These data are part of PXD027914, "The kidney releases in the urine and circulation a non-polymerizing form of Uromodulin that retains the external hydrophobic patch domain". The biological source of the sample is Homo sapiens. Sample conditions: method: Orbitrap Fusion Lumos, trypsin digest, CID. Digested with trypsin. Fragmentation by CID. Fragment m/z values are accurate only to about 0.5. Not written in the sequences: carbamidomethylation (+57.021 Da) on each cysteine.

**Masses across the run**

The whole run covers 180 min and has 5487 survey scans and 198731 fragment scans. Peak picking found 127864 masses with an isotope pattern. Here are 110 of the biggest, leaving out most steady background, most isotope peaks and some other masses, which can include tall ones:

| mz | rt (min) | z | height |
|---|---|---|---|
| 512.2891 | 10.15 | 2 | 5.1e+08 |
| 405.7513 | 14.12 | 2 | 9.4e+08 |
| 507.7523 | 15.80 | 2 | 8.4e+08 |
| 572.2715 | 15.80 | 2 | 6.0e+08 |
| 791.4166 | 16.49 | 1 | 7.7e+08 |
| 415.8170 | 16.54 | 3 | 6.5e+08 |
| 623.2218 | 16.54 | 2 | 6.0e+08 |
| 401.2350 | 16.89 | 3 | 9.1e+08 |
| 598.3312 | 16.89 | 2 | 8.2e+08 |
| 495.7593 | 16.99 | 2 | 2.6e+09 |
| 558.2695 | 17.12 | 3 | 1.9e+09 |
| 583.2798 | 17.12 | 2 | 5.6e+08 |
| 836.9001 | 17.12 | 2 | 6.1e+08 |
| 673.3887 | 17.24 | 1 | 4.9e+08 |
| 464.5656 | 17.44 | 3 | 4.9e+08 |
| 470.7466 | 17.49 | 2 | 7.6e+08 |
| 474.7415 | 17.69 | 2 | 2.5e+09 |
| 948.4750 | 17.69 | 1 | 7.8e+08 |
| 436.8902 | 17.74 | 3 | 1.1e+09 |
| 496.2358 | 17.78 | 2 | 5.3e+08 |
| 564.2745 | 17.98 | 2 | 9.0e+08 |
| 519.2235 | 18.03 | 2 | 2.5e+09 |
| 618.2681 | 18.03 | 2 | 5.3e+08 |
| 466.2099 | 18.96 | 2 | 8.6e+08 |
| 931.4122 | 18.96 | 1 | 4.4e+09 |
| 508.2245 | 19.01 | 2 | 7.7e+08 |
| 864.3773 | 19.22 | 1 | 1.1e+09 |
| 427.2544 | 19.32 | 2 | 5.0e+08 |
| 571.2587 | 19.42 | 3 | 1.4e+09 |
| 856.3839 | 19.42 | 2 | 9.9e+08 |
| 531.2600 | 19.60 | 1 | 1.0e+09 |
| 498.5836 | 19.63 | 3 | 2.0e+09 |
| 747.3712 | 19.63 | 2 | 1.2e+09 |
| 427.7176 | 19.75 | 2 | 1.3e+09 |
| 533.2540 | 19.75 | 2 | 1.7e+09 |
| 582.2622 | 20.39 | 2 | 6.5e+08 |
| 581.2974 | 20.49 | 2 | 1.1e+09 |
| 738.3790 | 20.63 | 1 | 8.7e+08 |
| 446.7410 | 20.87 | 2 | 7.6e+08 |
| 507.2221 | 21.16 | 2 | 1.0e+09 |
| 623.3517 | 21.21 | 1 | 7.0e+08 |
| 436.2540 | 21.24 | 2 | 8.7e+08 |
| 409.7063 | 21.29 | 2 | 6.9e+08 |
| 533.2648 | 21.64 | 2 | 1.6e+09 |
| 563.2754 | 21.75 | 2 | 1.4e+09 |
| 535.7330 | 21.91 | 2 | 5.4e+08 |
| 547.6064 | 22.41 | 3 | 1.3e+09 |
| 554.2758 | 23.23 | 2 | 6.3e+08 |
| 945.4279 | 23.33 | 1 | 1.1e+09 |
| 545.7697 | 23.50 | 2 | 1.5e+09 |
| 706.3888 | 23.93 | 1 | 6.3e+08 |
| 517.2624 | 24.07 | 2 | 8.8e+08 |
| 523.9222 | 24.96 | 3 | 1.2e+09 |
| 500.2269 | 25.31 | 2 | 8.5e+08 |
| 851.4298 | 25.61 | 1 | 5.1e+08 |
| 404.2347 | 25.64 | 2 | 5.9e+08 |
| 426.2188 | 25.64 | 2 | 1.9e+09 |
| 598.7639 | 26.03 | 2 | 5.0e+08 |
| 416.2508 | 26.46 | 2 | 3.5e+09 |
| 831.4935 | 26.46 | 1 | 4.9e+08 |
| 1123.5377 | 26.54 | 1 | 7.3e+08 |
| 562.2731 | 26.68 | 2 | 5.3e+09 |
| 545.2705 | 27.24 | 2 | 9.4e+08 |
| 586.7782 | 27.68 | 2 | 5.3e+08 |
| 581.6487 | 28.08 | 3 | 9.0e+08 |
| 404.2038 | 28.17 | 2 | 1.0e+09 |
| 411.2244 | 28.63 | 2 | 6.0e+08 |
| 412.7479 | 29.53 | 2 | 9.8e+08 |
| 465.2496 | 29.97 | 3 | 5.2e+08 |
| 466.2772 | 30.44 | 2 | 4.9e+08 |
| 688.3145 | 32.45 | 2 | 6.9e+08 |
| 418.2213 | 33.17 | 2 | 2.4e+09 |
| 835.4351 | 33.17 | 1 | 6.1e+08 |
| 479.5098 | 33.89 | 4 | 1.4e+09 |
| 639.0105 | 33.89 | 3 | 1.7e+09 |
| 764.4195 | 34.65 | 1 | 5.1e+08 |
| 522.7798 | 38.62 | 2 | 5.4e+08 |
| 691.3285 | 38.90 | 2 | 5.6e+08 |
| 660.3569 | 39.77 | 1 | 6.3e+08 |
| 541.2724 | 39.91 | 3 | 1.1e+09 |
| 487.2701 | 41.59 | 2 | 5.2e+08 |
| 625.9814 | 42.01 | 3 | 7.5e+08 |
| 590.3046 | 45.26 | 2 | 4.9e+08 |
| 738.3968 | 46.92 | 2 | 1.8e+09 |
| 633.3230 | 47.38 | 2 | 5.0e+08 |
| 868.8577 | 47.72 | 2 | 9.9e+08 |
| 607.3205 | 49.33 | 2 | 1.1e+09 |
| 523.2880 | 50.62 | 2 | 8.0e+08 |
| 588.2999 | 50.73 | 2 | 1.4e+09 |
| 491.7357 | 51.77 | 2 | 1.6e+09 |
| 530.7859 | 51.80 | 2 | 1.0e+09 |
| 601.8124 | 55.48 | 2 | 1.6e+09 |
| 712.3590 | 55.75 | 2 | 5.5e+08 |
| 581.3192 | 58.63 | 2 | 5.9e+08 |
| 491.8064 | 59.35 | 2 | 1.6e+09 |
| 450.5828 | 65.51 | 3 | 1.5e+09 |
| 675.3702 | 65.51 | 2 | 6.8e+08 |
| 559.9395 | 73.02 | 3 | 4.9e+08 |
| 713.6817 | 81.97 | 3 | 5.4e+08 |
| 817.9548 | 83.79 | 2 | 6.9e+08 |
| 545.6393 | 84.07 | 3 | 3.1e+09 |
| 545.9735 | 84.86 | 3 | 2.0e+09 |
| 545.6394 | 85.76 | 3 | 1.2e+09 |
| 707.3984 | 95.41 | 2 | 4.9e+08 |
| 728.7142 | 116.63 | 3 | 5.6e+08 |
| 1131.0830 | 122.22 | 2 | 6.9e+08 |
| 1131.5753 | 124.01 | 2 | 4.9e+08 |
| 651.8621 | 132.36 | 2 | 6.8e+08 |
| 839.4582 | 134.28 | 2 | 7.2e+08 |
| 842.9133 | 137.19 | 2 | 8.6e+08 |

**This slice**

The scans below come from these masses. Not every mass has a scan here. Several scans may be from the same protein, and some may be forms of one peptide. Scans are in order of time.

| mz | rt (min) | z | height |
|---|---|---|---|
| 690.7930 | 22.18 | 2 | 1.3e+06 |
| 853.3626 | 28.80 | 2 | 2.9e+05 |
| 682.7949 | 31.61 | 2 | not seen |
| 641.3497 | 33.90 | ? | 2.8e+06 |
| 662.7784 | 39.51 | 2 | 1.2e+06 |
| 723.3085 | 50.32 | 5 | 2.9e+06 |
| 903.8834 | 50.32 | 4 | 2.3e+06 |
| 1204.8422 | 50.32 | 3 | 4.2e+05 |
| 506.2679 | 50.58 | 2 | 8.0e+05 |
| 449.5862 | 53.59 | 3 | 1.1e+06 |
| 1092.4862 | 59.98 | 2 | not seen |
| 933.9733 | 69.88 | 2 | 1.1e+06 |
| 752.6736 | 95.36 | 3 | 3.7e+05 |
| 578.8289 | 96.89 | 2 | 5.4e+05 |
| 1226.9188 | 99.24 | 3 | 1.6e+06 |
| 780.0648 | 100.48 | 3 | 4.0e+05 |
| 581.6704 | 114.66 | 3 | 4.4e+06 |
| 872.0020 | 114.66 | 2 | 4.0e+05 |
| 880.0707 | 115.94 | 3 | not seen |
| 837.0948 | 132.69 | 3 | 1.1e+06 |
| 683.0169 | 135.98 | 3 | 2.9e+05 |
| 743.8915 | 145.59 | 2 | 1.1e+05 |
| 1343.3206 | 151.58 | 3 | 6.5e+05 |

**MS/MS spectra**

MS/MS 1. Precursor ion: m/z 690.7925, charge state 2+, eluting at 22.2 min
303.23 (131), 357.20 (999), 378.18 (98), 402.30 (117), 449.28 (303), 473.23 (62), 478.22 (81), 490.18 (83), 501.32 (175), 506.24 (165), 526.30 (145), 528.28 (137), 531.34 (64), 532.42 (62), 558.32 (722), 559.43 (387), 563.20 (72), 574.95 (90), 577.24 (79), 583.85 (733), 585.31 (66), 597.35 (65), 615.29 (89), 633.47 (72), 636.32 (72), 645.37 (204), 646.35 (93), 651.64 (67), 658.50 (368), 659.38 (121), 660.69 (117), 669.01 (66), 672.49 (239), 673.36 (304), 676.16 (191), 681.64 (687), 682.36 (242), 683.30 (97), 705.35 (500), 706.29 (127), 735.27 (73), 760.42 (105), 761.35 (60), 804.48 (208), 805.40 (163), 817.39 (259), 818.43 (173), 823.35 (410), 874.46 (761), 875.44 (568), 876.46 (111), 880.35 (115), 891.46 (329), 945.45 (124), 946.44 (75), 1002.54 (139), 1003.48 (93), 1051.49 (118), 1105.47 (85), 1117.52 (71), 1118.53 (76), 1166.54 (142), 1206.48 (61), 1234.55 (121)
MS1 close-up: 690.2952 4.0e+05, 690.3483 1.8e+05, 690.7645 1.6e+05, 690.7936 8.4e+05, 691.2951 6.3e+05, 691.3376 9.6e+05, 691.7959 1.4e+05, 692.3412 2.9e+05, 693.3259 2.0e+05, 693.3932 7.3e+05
Suggested sequence: DVN[Deamidated]CSVM[Oxidation]GPQEK [99%]
Assignments:
473.23: b4-17
490.18: b4
501.32: y4
526.30: y9(2+)
558.32: y5
574.95: y10-18(2+)
577.24: b5
583.85: y10(2+)
633.47: y11(2+)
676.16: b6
681.64: prec-18(2+)
705.35: y6
706.29: y6 M+1
804.48: y7
823.35: b7
874.46: y8-17
880.35: b8
891.46: y8
1051.49: y9
1105.47: b10
1166.54: y10
1206.48: a11
1234.55: b11

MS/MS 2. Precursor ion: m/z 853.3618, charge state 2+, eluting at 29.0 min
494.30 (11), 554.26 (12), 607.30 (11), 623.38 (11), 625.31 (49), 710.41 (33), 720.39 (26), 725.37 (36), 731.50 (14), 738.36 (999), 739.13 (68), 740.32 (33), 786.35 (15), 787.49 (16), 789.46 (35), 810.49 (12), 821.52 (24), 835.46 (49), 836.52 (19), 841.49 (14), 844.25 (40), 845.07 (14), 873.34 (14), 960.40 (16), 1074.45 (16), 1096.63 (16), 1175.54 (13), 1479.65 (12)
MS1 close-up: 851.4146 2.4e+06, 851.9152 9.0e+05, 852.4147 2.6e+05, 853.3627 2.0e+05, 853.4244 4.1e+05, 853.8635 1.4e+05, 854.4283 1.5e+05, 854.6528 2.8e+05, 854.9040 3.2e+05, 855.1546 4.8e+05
Suggested sequence: LIGSCTNSSYEDM[Oxidation]GR [90%]
Assignments:
786.35: y6
844.25: prec-18(2+)

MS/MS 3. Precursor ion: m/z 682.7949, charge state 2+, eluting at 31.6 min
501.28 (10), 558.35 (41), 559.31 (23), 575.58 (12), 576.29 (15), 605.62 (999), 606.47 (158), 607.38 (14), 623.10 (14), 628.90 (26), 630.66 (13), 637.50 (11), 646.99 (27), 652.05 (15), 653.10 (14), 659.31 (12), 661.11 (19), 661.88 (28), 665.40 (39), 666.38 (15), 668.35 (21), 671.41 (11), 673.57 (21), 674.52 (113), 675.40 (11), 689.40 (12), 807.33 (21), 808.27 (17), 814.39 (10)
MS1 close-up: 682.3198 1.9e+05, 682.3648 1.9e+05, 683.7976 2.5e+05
Suggested sequence: DVN[Deamidated]CSVMGPQEK [75%]
Assignments:
558.35: y5
807.33: b7

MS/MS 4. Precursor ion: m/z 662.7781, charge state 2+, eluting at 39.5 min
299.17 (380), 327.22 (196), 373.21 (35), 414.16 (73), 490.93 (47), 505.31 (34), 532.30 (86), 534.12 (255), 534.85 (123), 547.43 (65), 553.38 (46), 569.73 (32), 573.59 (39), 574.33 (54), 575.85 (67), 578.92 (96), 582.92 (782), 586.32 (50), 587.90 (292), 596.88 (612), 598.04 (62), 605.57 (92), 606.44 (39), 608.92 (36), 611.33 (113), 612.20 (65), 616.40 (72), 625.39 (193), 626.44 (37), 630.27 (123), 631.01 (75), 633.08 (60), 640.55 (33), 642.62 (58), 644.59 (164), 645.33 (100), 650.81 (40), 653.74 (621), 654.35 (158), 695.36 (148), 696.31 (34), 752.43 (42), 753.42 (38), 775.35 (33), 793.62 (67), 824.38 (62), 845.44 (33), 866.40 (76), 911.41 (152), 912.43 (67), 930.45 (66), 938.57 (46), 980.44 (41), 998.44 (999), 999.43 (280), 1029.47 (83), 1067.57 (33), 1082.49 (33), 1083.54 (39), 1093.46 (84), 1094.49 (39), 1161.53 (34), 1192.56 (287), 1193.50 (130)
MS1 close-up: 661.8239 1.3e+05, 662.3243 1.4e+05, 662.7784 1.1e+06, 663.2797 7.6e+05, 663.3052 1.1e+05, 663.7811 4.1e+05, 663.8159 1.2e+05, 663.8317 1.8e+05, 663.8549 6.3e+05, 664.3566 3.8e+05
Suggested sequence: YYSSEYHYVGG [99%]
Assignments:
299.17: a2
327.22: b2
414.16: b3
532.30: y5
596.88: b9(2+)
625.39: b10(2+)
630.27: b5
653.74: prec-18(2+)
695.36: y6
696.31: y6 M+1
775.35: b6-18
824.38: y7
911.41: y8
930.45: b7
980.44: y9-18
998.44: y9
999.43: y9 M+1
1093.46: b8
1094.49: b8 M+1
1161.53: y10
1192.56: b9
1193.50: b9 M+1

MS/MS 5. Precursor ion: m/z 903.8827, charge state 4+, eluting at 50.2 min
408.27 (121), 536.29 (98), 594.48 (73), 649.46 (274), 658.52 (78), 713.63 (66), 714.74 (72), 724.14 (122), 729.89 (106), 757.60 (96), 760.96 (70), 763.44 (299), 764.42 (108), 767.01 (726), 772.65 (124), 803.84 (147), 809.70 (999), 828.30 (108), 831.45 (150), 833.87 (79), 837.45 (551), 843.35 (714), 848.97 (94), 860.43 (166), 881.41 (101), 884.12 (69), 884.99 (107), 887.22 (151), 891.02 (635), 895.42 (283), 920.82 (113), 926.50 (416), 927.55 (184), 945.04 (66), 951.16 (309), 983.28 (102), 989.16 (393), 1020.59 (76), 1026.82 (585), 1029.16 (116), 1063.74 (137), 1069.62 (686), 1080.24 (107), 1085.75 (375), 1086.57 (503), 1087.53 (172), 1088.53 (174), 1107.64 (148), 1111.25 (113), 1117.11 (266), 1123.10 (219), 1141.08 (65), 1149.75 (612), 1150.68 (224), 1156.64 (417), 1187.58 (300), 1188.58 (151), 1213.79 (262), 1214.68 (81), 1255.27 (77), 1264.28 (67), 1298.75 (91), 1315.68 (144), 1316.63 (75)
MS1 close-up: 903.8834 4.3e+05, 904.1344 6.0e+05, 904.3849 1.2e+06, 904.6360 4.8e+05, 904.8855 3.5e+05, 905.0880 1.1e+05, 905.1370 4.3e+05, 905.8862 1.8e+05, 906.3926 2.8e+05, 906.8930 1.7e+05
Suggested sequence: SCQDINECEHRN[Deamidated]HTCNLQQTCYNLQGGFK [25%]; alternatively SCQDIN[Deamidated]ECEHRNHTCNLQQTCYNLQGGFK [25%]; alternatively SCQDINECEHRNHTCN[Deamidated]LQQTCYNLQGGFK [20%]; alternatively SCQ[Deamidated]DINECEHRNHTCNLQQTCYNLQGGFK [10%]
Positional isomers that this scan does not fully resolve.
Assignments (best match):
408.27: y4
536.29: y5
594.48: y10(2+)
649.46: y6
658.52: y11(2+)
724.14: b17(3+)
763.44: y7
764.42: y7 M+1
767.01: b18(3+)
809.70: b19(3+)
843.35: b20(3+)
926.50: y8
927.55: y8 M+1
1026.82: b24(3+)
1029.16: b16(2+)
1085.75: b17(2+)
1086.57: y9
1087.53: y9 M+1
1149.75: b18(2+)
1187.58: y10
1188.58: y10 M+1
1213.79: b19(2+)
1255.27: b20-18(2+)
1264.28: b20(2+)
1315.68: y11
1316.63: y11 M+1

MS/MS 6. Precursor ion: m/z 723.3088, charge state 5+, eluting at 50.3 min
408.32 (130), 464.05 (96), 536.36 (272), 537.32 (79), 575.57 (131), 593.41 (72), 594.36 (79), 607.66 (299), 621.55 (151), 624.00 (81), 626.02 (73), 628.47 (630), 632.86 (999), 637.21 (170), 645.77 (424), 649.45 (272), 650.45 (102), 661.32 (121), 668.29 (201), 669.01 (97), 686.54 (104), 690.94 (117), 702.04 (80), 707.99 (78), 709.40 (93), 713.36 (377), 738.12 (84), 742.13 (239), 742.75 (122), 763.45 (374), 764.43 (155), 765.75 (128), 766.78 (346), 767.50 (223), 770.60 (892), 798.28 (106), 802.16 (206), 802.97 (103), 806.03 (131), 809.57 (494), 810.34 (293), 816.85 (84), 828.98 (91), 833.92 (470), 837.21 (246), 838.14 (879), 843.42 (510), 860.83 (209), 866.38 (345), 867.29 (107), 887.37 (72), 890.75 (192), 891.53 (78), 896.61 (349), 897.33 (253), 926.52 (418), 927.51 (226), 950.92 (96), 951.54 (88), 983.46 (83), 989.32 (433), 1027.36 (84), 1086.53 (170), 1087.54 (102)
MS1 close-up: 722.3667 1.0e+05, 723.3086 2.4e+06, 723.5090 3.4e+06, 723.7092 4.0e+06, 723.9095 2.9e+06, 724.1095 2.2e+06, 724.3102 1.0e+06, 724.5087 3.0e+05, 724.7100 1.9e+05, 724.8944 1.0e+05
Suggested sequence: SCQDINECEHRNHTCN[Deamidated]LQQTCYNLQGGFK [20%]; alternatively SCQDINECEHRN[Deamidated]HTCNLQQTCYNLQGGFK [20%]; alternatively SCQDINECEHRNHTCNLQ[Deamidated]QTCYNLQGGFK [10%]; alternatively SCQDIN[Deamidated]ECEHRNHTCNLQQTCYNLQGGFK [10%]
Positional isomers that this scan does not fully resolve.
Assignments (best match):
408.32: y4
536.36: y5
537.32: y5 M+1
594.36: y10(2+)
649.45: y6
650.45: y6 M+1
690.94: y17(3+)
763.45: y7
764.43: y7 M+1
766.78: b18(3+)
809.57: b19(3+)
843.42: b20(3+)
896.61: b21(3+)
926.52: y8
927.51: y8 M+1
1086.53: y9
1087.54: y9 M+1

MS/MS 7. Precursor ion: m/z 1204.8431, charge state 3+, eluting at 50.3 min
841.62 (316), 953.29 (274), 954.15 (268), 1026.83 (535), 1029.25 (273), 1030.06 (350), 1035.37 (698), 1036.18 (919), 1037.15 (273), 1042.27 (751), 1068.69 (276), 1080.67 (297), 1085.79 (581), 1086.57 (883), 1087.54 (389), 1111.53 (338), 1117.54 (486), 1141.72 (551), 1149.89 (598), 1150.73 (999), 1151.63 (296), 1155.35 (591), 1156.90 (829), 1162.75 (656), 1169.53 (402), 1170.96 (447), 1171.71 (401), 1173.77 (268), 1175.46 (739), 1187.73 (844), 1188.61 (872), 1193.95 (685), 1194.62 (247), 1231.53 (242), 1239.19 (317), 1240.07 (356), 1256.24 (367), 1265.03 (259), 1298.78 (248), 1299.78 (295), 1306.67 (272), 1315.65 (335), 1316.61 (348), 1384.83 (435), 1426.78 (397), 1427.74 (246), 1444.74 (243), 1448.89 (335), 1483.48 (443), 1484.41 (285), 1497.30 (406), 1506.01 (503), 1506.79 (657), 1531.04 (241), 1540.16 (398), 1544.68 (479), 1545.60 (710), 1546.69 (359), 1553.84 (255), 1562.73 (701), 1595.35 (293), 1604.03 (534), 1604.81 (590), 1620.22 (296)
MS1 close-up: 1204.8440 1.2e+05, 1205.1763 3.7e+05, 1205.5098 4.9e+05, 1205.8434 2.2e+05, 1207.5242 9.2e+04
Suggested sequence: SCQDINECEHRN[Deamidated]HTCNLQQTCYNLQGGFK [20%]; alternatively SCQDINECEHR[Deamidated]NHTCNLQQTCYNLQGGFK [15%]; alternatively SCQDINECEHRNHTCNLQQTCYN[Deamidated]LQGGFK [15%]; alternatively SCQDINECEHRNHTCN[Deamidated]LQQTCYNLQGGFK [10%]
Positional isomers that this scan does not fully resolve.
Assignments (best match):
841.62: b13(2+)
1029.25: b16(2+)
1035.37: y17(2+)
1068.69: y9-18
1085.79: b17(2+)
1086.57: y9
1087.54: y9 M+1
1149.89: b18(2+)
1170.96: y19(2+)
1187.73: y10
1239.19: y20(2+)
1298.78: y11-17
1315.65: y11
1544.68: b12

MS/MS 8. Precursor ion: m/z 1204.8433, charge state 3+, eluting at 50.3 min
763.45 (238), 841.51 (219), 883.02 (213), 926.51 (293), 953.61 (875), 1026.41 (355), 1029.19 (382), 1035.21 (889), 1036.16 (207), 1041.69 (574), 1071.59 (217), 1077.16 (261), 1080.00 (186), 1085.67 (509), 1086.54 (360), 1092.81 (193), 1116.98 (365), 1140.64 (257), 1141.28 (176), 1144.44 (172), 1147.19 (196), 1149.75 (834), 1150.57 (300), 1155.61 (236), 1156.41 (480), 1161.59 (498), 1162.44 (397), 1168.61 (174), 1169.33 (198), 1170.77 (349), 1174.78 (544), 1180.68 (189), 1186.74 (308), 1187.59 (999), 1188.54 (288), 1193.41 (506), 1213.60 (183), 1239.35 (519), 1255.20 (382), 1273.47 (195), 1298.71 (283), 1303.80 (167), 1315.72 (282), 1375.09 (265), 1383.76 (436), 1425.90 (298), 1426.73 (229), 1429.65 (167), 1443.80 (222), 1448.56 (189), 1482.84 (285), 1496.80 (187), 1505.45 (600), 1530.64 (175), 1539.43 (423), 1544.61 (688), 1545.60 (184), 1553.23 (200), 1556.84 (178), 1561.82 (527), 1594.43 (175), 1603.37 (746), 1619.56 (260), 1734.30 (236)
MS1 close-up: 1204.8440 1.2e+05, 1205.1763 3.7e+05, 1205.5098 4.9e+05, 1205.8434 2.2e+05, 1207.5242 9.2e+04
Suggested sequence: SCQDINECEHRN[Deamidated]HTCNLQQTCYNLQGGFK [75%]; alternatively SCQDINECEHRNHTCN[Deamidated]LQQTCYNLQGGFK [15%]; alternatively SCQDINECEHR[Deamidated]NHTCNLQQTCYNLQGGFK [10%]
Positional isomers that this scan does not fully resolve.
Assignments (best match):
763.45: y7
841.51: b13(2+)
883.02: b14-18(2+)
926.51: y8
1029.19: b16(2+)
1035.21: y17(2+)
1041.69: y25(3+)
1080.00: y26(3+)
1085.67: b17(2+)
1092.81: y18(2+)
1140.64: b18-18(2+)
1149.75: b18(2+)
1156.41: b28(3+)
1170.77: y19(2+)
1187.59: y10
1188.54: y10 M+1
1213.60: b19(2+)
1239.35: y20(2+)
1273.47: b10
1303.80: y21(2+)
1315.72: y11
1383.76: y22(2+)
1425.90: b22(2+)
1429.65: b11
1443.80: y12
1448.56: y23(2+)
1482.84: b23(2+)
1505.45: y24(2+)
1539.43: b24(2+)
1544.61: b12
1545.60: b12 M+1
1556.84: y13
1561.82: y25(2+)
1603.37: b25(2+)
1619.56: y26(2+)

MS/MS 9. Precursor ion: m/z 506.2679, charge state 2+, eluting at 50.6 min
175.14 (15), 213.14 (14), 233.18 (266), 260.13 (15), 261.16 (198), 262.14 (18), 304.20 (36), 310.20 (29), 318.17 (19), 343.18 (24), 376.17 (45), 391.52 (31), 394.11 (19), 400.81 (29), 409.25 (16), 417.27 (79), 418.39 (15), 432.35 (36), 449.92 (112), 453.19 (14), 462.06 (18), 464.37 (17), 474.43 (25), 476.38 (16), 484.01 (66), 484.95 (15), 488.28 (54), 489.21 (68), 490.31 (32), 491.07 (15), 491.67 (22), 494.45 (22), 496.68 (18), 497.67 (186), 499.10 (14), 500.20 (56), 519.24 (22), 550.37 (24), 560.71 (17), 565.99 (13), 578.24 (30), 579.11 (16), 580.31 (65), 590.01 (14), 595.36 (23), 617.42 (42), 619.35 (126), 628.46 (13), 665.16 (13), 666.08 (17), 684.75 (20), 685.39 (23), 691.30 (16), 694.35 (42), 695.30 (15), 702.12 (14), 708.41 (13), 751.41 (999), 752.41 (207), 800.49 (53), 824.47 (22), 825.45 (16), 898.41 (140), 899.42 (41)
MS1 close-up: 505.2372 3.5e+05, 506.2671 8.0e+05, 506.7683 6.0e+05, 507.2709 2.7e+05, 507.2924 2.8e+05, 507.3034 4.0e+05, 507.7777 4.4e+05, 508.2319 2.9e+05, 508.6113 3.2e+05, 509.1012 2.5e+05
Suggested sequence: IFGNYIER [99%]
Assignments:
233.18: a2
261.16: b2
304.20: y2
376.17: y6(2+)
417.27: y3
418.39: y3 M+1
432.35: b4
449.92: y7(2+)
578.24: b5-17
580.31: y4
595.36: b5
694.35: y5
695.30: y5 M+1
751.41: y6
752.41: y6 M+1
898.41: y7
899.42: y7 M+1

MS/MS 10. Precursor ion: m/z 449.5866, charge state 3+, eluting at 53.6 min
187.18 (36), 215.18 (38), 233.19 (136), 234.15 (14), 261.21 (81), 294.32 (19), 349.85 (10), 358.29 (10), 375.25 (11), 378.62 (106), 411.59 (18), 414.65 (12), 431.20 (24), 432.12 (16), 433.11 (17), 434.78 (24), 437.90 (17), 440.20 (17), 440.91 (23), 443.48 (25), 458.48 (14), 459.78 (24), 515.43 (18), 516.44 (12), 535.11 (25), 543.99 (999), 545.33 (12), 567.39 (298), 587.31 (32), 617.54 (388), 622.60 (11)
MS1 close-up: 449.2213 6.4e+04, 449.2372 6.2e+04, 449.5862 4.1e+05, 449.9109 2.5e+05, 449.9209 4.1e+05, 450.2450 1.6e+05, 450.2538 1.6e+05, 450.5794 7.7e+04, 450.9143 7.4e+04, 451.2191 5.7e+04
Suggested sequence: LFGNSLKPDSLR [99%]
Assignments:
233.19: a2
261.21: b2
543.99: y10(2+)
587.31: y5
617.54: y11(2+)

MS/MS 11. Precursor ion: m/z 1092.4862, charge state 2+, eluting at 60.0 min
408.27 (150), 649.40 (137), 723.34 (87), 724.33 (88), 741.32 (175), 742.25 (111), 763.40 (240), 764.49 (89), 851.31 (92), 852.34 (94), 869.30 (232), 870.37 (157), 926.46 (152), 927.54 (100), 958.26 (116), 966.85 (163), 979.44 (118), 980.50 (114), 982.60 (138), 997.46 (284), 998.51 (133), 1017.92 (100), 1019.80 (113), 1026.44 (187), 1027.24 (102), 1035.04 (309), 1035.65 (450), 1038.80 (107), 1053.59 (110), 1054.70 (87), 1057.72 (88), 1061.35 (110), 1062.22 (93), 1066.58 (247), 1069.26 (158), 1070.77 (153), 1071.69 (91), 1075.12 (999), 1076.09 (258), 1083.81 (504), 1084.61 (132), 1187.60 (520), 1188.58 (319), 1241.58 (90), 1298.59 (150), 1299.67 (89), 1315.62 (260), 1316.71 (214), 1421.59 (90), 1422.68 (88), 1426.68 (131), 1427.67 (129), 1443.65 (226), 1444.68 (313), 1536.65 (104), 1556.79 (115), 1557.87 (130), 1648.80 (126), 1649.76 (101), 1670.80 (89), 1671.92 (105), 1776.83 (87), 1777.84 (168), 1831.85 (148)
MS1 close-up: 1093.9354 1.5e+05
Suggested sequence: NHTCN[Deamidated]LQQTCYNLQGGFK [55%]; alternatively N[Deamidated]HTCNLQQTCYNLQGGFK [35%]
Positional isomers that this scan does not fully resolve.
Assignments (best match):
408.27: y4
649.40: y6
723.34: b6-18
724.33: b6-17
741.32: b6
763.40: y7
764.49: y7 M+1
851.31: b7-18
852.34: b7-17
869.30: b7
870.37: b7 M+1
926.46: y8
927.54: y8 M+1
966.85: y16(2+)
979.44: b8-18
997.46: b8
998.51: b8 M+1
1035.65: y17(2+)
1083.81: prec-18(2+)
1187.60: y10
1188.58: y10 M+1
1298.59: y11-17
1299.67: y11-17 M+1
1315.62: y11
1316.71: y11 M+1
1421.59: b11
1422.68: b11 M+1
1426.68: y12-17
1427.67: y12-17 M+1
1443.65: y12
1556.79: y13
1557.87: y13 M+1
1648.80: b13
1649.76: b13 M+1
1671.92: y14
1776.83: b14
1831.85: y15

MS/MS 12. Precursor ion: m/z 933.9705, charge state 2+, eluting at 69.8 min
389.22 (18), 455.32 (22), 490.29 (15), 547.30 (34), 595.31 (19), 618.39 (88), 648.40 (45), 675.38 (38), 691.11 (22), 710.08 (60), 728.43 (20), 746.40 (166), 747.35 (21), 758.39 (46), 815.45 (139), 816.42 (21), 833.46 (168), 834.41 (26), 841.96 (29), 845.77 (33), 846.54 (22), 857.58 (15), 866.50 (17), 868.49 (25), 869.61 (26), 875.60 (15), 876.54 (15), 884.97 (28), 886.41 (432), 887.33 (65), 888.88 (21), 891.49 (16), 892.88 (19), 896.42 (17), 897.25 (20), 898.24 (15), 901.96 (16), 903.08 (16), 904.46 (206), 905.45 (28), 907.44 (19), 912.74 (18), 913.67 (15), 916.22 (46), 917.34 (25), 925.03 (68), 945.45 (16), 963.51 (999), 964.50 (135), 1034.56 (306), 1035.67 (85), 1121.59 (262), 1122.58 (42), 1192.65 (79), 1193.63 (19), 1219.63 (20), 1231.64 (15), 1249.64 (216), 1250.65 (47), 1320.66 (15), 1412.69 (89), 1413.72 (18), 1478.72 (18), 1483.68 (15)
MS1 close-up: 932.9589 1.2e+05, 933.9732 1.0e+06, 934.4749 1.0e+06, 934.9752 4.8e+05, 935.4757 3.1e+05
Suggested sequence: ALQAAYGASAPSMTSATLR [99%]
Assignments:
455.32: b5
547.30: y5
618.39: b6
648.40: y6
675.38: b7
728.43: b8-18
746.40: b8
747.35: b8 M+1
815.45: b9-18
833.46: b9
834.41: b9 M+1
841.96: y17(2+)
866.50: y8
886.41: b10-18
887.33: b10-18 M+1
904.46: b10
905.45: b10 M+1
925.03: prec-18(2+)
963.51: y9
964.50: y9 M+1
1034.56: y10
1035.67: y10 M+1
1121.59: y11
1122.58: y11 M+1
1192.65: y12
1193.63: y12 M+1
1219.63: b13
1249.64: y13
1250.65: y13 M+1
1320.66: b14
1412.69: y14
1413.72: y14 M+1
1478.72: b16

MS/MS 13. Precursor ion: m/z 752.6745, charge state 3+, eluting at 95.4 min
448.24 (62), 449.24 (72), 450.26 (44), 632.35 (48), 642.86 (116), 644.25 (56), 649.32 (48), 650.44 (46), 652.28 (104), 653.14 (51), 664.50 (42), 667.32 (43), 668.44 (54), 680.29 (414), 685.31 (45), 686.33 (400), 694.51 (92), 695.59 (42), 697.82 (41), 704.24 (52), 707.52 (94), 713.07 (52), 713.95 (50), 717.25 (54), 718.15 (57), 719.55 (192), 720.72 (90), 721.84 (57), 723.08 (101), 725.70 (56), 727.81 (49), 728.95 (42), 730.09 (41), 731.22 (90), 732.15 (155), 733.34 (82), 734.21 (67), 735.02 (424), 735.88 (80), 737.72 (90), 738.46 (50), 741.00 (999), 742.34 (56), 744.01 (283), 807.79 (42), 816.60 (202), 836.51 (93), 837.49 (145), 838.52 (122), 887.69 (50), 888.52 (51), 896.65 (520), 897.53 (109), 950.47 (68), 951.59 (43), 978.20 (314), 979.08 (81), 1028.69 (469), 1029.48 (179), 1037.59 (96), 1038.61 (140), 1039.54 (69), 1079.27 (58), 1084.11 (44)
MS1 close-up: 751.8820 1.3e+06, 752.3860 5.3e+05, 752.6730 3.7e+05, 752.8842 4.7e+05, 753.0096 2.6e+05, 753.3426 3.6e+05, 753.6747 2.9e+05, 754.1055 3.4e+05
Suggested sequence: VTTYCN[Deamidated]ETM[Oxidation]TGWVHDVLGR [60%]
Assignments:
686.33: y17(3+)
694.51: y12(2+)
731.22: b12(2+)
816.60: y14(2+)
896.65: y15(2+)
978.20: y16(2+)
1028.69: y17(2+)
1038.61: y9
1039.54: y9 M+1

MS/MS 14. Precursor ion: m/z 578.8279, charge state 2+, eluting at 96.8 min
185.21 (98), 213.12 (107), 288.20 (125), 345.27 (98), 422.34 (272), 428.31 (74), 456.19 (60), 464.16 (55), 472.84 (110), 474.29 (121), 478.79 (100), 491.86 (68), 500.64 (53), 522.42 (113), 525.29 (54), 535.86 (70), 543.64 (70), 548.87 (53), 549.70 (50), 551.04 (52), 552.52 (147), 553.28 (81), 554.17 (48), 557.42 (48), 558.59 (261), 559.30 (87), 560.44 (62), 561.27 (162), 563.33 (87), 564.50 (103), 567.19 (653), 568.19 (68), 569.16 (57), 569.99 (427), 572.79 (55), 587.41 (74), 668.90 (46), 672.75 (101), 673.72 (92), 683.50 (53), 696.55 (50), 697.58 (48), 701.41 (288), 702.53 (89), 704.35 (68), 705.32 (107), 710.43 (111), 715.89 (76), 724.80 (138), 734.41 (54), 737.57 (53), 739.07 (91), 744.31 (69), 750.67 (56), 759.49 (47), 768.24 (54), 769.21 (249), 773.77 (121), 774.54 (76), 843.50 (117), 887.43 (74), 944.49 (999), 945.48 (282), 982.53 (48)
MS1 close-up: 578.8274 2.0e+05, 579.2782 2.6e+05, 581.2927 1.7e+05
Suggested sequence: LVGWNLEGLR [99%]
Assignments:
185.21: a2
213.12: b2
288.20: y2
345.27: y3
428.31: a4
472.84: y8(2+)
474.29: y4
522.42: y9(2+)
569.99: prec-18(2+)
587.41: y5
701.41: y6
702.53: y6 M+1
887.43: y7
944.49: y8
945.48: y8 M+1
982.53: b9

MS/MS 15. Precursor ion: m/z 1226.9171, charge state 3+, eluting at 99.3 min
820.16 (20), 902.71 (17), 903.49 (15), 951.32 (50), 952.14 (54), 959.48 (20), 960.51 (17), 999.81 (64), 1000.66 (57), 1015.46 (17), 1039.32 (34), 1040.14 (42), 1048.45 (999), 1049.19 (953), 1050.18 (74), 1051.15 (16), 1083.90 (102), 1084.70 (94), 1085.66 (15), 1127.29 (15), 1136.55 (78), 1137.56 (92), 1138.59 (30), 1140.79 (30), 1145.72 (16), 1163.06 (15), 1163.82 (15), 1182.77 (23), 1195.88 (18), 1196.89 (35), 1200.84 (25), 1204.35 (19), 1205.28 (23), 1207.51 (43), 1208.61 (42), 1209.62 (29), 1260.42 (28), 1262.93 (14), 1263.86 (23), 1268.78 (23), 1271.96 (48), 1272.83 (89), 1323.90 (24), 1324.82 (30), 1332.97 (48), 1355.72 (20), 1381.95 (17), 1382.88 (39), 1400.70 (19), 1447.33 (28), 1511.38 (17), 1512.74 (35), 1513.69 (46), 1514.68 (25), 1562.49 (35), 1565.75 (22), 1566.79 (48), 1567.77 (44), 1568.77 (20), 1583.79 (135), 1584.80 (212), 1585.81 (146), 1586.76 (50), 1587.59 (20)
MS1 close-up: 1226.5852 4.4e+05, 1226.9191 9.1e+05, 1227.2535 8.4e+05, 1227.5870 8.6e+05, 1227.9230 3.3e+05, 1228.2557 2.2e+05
Suggested sequence: AIDQETEEVQQQLAPPPPGHSAFAPEFQQ[Deamidated]TDSGK [40%]; alternatively AIDQETEEVQQQLAPPPPGHSAFAPEFQ[Deamidated]QTDSGK [40%]; alternatively AIDQETEEVQQ[Deamidated]QLAPPPPGHSAFAPEFQQTDSGK [5%]
Positional isomers that this scan does not fully resolve.
Assignments (best match):
1048.45: y20(2+)
1083.90: b20(2+) or y21(2+)
1137.56: y10
1138.59: y10 M+1
1140.79: y22(2+)
1268.78: y24(2+)
1355.72: y12
1512.74: b13
1513.69: y14
1514.68: y14 M+1
1565.75: b14-18
1566.79: b14-17
1567.77: b14-17 M+1
1583.79: b14

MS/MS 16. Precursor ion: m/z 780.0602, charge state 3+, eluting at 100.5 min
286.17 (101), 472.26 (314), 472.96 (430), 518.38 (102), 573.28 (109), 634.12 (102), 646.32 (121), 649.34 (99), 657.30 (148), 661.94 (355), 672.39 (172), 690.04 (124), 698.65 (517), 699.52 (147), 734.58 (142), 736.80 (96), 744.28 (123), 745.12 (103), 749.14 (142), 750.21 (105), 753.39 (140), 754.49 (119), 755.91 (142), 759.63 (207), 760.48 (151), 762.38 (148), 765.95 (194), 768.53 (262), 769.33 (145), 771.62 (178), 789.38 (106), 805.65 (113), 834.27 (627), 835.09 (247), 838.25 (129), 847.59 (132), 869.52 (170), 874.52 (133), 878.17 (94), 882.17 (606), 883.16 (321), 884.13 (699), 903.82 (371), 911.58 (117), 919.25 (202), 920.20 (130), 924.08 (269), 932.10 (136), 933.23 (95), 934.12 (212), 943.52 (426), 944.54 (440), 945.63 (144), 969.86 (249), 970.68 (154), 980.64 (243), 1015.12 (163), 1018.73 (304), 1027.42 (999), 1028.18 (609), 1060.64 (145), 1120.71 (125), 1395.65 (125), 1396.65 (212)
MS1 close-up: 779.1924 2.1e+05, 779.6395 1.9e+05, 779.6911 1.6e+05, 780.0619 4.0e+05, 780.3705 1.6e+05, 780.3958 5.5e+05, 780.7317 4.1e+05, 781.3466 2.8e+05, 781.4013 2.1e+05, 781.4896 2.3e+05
Suggested sequence: VWDTAVGLN[Deamidated]HTAEPSLQTLER [90%]
Assignments:
286.17: b2
472.26: y8(2+)
518.38: y4
573.28: b5
634.12: b12(2+)
646.32: y5
672.39: b6
698.65: b13(2+)
749.14: y13(2+)
759.63: y6
805.65: y14(2+)
834.27: y15(2+)
919.25: y17(2+)
943.52: y8
969.86: y18(2+)
1027.42: y19(2+)
1395.65: b13

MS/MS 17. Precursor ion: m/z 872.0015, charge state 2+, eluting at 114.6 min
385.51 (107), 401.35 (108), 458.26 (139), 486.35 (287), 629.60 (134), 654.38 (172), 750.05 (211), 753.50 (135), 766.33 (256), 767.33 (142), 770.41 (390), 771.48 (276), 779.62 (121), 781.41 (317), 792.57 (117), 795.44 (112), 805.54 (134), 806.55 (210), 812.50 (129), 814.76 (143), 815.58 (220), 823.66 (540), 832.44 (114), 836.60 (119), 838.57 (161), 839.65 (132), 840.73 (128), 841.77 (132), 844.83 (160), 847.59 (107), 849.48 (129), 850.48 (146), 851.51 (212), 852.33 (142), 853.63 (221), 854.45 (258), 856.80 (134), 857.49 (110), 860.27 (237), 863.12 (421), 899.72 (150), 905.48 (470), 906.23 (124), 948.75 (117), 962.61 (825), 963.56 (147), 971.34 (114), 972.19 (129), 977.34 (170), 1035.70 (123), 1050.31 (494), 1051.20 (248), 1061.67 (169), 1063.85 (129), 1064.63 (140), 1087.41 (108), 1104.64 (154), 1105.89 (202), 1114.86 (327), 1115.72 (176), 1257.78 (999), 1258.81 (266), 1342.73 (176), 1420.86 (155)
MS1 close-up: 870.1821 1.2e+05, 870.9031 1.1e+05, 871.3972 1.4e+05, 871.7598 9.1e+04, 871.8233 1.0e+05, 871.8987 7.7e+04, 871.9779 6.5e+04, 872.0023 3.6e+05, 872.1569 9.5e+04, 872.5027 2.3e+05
Suggested sequence: PPQYPVVPVHLDRII [99%]
Assignments:
401.35: y3
458.26: a4
486.35: b4
629.60: y11(2+) or y5
654.38: a6
781.41: b7
823.66: y14(2+)
850.48: a8
863.12: prec-18(2+)
962.61: y8
963.56: y8 M+1
1061.67: y9
1257.78: y11
1258.81: y11 M+1
1342.73: b12
1420.86: y12

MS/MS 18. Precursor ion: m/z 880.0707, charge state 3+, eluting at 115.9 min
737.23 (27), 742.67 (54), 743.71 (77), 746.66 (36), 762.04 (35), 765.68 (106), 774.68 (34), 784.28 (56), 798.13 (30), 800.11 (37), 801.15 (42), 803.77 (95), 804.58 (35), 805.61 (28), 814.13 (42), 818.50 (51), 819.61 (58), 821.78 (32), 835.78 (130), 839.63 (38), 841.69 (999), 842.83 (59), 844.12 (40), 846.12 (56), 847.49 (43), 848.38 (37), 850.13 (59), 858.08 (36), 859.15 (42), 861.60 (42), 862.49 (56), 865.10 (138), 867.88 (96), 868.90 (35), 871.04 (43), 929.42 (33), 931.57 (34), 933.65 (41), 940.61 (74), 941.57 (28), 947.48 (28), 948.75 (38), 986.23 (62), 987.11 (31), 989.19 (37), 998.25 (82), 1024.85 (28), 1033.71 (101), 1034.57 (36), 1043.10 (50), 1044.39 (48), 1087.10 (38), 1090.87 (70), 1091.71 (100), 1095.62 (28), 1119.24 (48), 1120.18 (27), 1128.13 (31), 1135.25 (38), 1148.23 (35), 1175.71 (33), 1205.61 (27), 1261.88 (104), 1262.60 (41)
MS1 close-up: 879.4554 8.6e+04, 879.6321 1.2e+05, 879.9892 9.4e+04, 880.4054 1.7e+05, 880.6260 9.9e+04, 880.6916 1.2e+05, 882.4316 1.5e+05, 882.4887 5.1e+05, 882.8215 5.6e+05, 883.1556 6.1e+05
Suggested sequence: LDDLWEDITHSLHDQGHSHLGDP selected as M+1 [80%]
Assignments:
765.68: y20(3+)
803.77: y21(3+)
841.69: b22(3+)
947.48: y9
998.25: y18(2+) or b17-18(2+)
1261.88: b22(2+)

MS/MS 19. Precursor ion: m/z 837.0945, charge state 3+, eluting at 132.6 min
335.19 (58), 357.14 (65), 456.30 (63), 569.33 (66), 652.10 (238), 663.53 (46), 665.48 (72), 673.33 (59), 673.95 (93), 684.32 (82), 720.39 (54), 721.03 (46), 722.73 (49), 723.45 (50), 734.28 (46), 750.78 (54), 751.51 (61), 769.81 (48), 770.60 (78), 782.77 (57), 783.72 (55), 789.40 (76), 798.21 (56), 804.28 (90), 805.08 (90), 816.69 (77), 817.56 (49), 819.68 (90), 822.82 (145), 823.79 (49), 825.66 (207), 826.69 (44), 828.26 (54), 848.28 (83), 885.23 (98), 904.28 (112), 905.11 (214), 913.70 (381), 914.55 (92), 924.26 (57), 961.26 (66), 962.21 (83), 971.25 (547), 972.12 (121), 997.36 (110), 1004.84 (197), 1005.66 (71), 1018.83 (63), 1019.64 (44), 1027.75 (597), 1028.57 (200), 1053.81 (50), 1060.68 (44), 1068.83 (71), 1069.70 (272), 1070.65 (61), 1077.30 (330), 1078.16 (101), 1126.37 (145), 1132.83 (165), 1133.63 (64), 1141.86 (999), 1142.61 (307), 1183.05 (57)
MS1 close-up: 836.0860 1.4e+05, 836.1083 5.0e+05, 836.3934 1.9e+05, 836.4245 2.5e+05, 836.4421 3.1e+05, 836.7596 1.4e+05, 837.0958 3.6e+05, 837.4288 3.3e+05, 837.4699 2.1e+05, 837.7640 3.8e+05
Suggested sequence: VQEVLN[Deamidated]GTEVNLQHLTALVDCR [65%]; alternatively VQEVLNGTEVN[Deamidated]LQHLTALVDCR [15%]; alternatively VQEVLNGTEVNLQ[Deamidated]HLTALVDCR [5%]
Positional isomers that this scan does not fully resolve.
Assignments (best match):
335.19: y2
357.14: b3
456.30: b4
569.33: b5
663.53: y11(2+)
684.32: b6
720.39: y12(2+)
723.45: b7-18
804.28: y21(3+)
825.66: y14-18(2+)
885.23: y15(2+)
913.70: y16(2+)
962.21: y17-18(2+)
971.25: y17(2+)
1027.75: y18(2+)
1077.30: y19(2+)
1141.86: y20(2+)

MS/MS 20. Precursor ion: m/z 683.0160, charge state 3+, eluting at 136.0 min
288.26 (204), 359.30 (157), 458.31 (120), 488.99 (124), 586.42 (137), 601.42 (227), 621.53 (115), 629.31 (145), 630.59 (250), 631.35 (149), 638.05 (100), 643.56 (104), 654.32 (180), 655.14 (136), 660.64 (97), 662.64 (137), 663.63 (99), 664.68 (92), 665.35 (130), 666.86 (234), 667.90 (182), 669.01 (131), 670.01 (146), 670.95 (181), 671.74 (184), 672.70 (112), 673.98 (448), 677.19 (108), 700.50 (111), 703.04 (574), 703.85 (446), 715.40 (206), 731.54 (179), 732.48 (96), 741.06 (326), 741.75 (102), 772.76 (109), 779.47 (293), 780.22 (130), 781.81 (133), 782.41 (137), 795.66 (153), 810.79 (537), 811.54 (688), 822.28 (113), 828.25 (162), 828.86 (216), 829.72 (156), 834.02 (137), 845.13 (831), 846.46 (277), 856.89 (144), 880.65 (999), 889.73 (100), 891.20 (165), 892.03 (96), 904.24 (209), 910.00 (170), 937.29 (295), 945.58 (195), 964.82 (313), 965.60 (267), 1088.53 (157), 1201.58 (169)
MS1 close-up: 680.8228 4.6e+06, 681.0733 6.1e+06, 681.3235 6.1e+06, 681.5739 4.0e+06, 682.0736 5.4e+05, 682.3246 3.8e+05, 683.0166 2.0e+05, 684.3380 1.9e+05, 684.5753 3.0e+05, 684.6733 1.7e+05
Suggested sequence: [Gln->pyro-Glu]-QQLKPYTMDLMEQVALR [99%]
Assignments:
288.26: y2
359.30: y3
458.31: y4
586.42: y5
601.42: b10(2+)
654.32: y11(2+)
666.86: b11(2+)
677.19: prec-18(3+)
715.40: y6
731.54: b12(2+)
795.66: b13(2+)
845.13: b14(2+)
846.46: y7
880.65: b15(2+)
937.29: b16(2+)
1088.53: b9
1201.58: b10

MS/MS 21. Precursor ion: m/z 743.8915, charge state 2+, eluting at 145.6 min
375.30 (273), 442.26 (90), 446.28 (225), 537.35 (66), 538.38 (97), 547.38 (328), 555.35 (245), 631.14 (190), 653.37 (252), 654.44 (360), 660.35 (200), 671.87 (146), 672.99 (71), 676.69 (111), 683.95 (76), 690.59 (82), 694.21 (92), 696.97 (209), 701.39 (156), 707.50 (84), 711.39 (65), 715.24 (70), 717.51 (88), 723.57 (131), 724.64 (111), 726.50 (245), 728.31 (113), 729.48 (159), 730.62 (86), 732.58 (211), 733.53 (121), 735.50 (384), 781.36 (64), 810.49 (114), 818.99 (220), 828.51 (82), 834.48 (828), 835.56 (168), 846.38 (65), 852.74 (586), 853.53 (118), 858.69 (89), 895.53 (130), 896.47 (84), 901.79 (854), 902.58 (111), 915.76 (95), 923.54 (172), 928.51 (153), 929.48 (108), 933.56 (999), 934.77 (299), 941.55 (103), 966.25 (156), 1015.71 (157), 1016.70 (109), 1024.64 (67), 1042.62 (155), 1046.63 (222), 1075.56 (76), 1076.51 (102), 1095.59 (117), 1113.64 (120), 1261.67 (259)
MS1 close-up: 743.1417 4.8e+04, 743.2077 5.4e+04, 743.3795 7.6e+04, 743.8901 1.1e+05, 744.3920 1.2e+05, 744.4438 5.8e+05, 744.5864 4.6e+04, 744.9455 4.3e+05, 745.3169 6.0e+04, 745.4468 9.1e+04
Suggested sequence: LLGQFFQPFDFK [45%]
Assignments:
538.38: y8(2+) or y4-18
653.37: y5
781.36: y6
834.48: b7
835.56: b7 M+1
928.51: y7
929.48: y7 M+1
1075.56: y8

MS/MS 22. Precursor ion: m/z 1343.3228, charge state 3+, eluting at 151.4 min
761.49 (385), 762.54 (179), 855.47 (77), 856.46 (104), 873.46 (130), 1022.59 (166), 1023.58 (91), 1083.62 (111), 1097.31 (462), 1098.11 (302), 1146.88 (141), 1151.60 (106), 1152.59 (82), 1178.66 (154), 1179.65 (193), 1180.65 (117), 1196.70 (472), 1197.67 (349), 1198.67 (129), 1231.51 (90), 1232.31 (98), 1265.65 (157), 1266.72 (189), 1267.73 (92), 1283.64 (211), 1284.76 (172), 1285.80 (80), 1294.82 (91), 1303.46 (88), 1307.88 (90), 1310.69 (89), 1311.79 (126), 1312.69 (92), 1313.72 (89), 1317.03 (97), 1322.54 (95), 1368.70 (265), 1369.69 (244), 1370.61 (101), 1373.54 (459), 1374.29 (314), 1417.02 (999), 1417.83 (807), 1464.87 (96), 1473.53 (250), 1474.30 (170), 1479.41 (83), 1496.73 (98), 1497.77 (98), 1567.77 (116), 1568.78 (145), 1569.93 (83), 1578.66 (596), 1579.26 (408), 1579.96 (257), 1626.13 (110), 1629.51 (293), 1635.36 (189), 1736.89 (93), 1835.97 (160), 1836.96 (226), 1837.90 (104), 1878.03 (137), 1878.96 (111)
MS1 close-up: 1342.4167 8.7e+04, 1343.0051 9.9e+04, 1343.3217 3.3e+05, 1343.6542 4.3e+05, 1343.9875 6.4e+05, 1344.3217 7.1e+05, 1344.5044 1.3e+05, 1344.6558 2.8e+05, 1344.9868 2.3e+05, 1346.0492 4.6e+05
Suggested sequence: ILTNN[Deamidated]SQTPILSPQEVVSCSQYAQGCEGGFPYLIAGK [40%]; alternatively ILTN[Deamidated]NSQTPILSPQEVVSCSQYAQGCEGGFPYLIAGK [35%]; alternatively ILTNNSQ[Deamidated]TPILSPQEVVSCSQYAQGCEGGFPYLIAGK [10%]
Positional isomers that this scan does not fully resolve.
Assignments (best match):
761.49: y7
762.54: y7 M+1
855.47: b8-18
856.46: b8-17
873.46: b8
1022.59: y10
1023.58: y10 M+1
1083.62: b10
1097.31: y20(2+)
1146.88: y21(2+)
1151.60: y11
1152.59: y11 M+1
1178.66: b11-18
1179.65: b11-17
1180.65: b11-17 M+1
1196.70: b11
1197.67: b11 M+1
1265.65: b12-18
1266.72: b12-17 or b23(2+)
1283.64: b12
1284.76: b12 M+1
1311.79: y12
1312.69: y12 M+1
1368.70: y13
1369.69: y13 M+1
1373.54: y25(2+)
1417.02: y26(2+)
1473.53: y27(2+)
1496.73: y14
1497.77: y14 M+1
1567.77: y15
1578.66: y29(2+)
1736.89: b16
1835.97: b17

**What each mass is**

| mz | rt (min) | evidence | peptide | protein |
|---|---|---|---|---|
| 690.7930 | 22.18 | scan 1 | DVN[Deamidated]CSVM[Oxidation]GPQEK | CTSC |
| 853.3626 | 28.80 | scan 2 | LIGSCTNSSYEDM[Oxidation]GR | ACO2 |
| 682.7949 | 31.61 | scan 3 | DVN[Deamidated]CSVMGPQEK (uncertain) | CTSC, if the peptide is right |
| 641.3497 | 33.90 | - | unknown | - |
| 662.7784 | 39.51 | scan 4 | YYSSEYHYVGG | CTSC |
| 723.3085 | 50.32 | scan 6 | SCQDINECEHRNHTCN[Deamidated]LQQTCYNLQGGFK (only a guess) | FBLN5, if the peptide is right |
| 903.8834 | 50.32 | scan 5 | SCQDINECEHRN[Deamidated]HTCNLQQTCYNLQGGFK (only a guess) | FBLN5, if the peptide is right |
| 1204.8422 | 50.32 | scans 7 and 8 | SCQDINECEHRN[Deamidated]HTCNLQQTCYNLQGGFK (site uncertain) | FBLN5 |
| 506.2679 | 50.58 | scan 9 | IFGNYIER | ITIH3 |
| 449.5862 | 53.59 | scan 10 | LFGNSLKPDSLR | AKR7A3 |
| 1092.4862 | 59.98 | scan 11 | NHTCN[Deamidated]LQQTCYNLQGGFK (site uncertain) | FBLN5 |
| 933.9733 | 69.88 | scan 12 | ALQAAYGASAPSMTSATLR | AKR7A3 |
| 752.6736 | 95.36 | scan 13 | VTTYCN[Deamidated]ETM[Oxidation]TGWVHDVLGR (uncertain) | CTSC, if the peptide is right |
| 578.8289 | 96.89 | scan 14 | LVGWNLEGLR | APOA5 |
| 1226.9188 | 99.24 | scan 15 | AIDQETEEVQQQLAPPPPGHSAFAPEFQQ[Deamidated]TDSGK (site uncertain) | APOA5 |
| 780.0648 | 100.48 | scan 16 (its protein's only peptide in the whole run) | VWDTAVGLN[Deamidated]HTAEPSLQTLER | TTYH3 (rests on one peptide) |
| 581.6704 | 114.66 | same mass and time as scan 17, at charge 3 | PPQYPVVPVHLDRII | RNASE2 |
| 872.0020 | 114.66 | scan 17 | PPQYPVVPVHLDRII | RNASE2 |
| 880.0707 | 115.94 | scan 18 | LDDLWEDITHSLHDQGHSHLGDP selected as M+1 (uncertain) | APOA5, if the peptide is right |
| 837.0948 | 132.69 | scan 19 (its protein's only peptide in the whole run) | VQEVLN[Deamidated]GTEVNLQHLTALVDCR (site uncertain) | TTYH3 (rests on one peptide) |
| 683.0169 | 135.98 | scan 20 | [Gln->pyro-Glu]-QQLKPYTMDLMEQVALR | APOA5 |
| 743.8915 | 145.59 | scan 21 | LLGQFFQPFDFK (only a guess) | ITIH3, if the peptide is right |
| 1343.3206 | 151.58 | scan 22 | ILTNN[Deamidated]SQTPILSPQEVVSCSQYAQGCEGGFPYLIAGK (site uncertain) | CTSC |

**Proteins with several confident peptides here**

- Scans 1, 4 and 22: 3 peptides of Dipeptidyl peptidase 1 (CTSC, P53634). These scans cover residues 51-62, 273-309 and 340-350 of its 463 residues. Scans 3 and 13 may belong here too.
- Scans 8 and 11: 2 peptides of Fibulin-5 (FBLN5, Q9UBX5). These scans cover residues 285-313 of its 448 residues. Scans 5, 6 and 7 may belong here too.
- Scans 10 and 12: 2 peptides of Aldo-keto reductase family 7 member A3 (AKR7A3, O95154). These scans cover residues 81-92 and 251-269 of its 331 residues.
- Scans 14, 15 and 20: 3 peptides of Apolipoprotein A-V (APOA5, Q6Q788). These scans cover residues 117-143 and 302-335 of its 366 residues. Scan 18 may belong here too.
- Scans 16 and 19: 2 peptides of Protein tweety homolog 3 (TTYH3, Q9C0H2). These scans cover residues 136-156 and 346-367 of its 523 residues.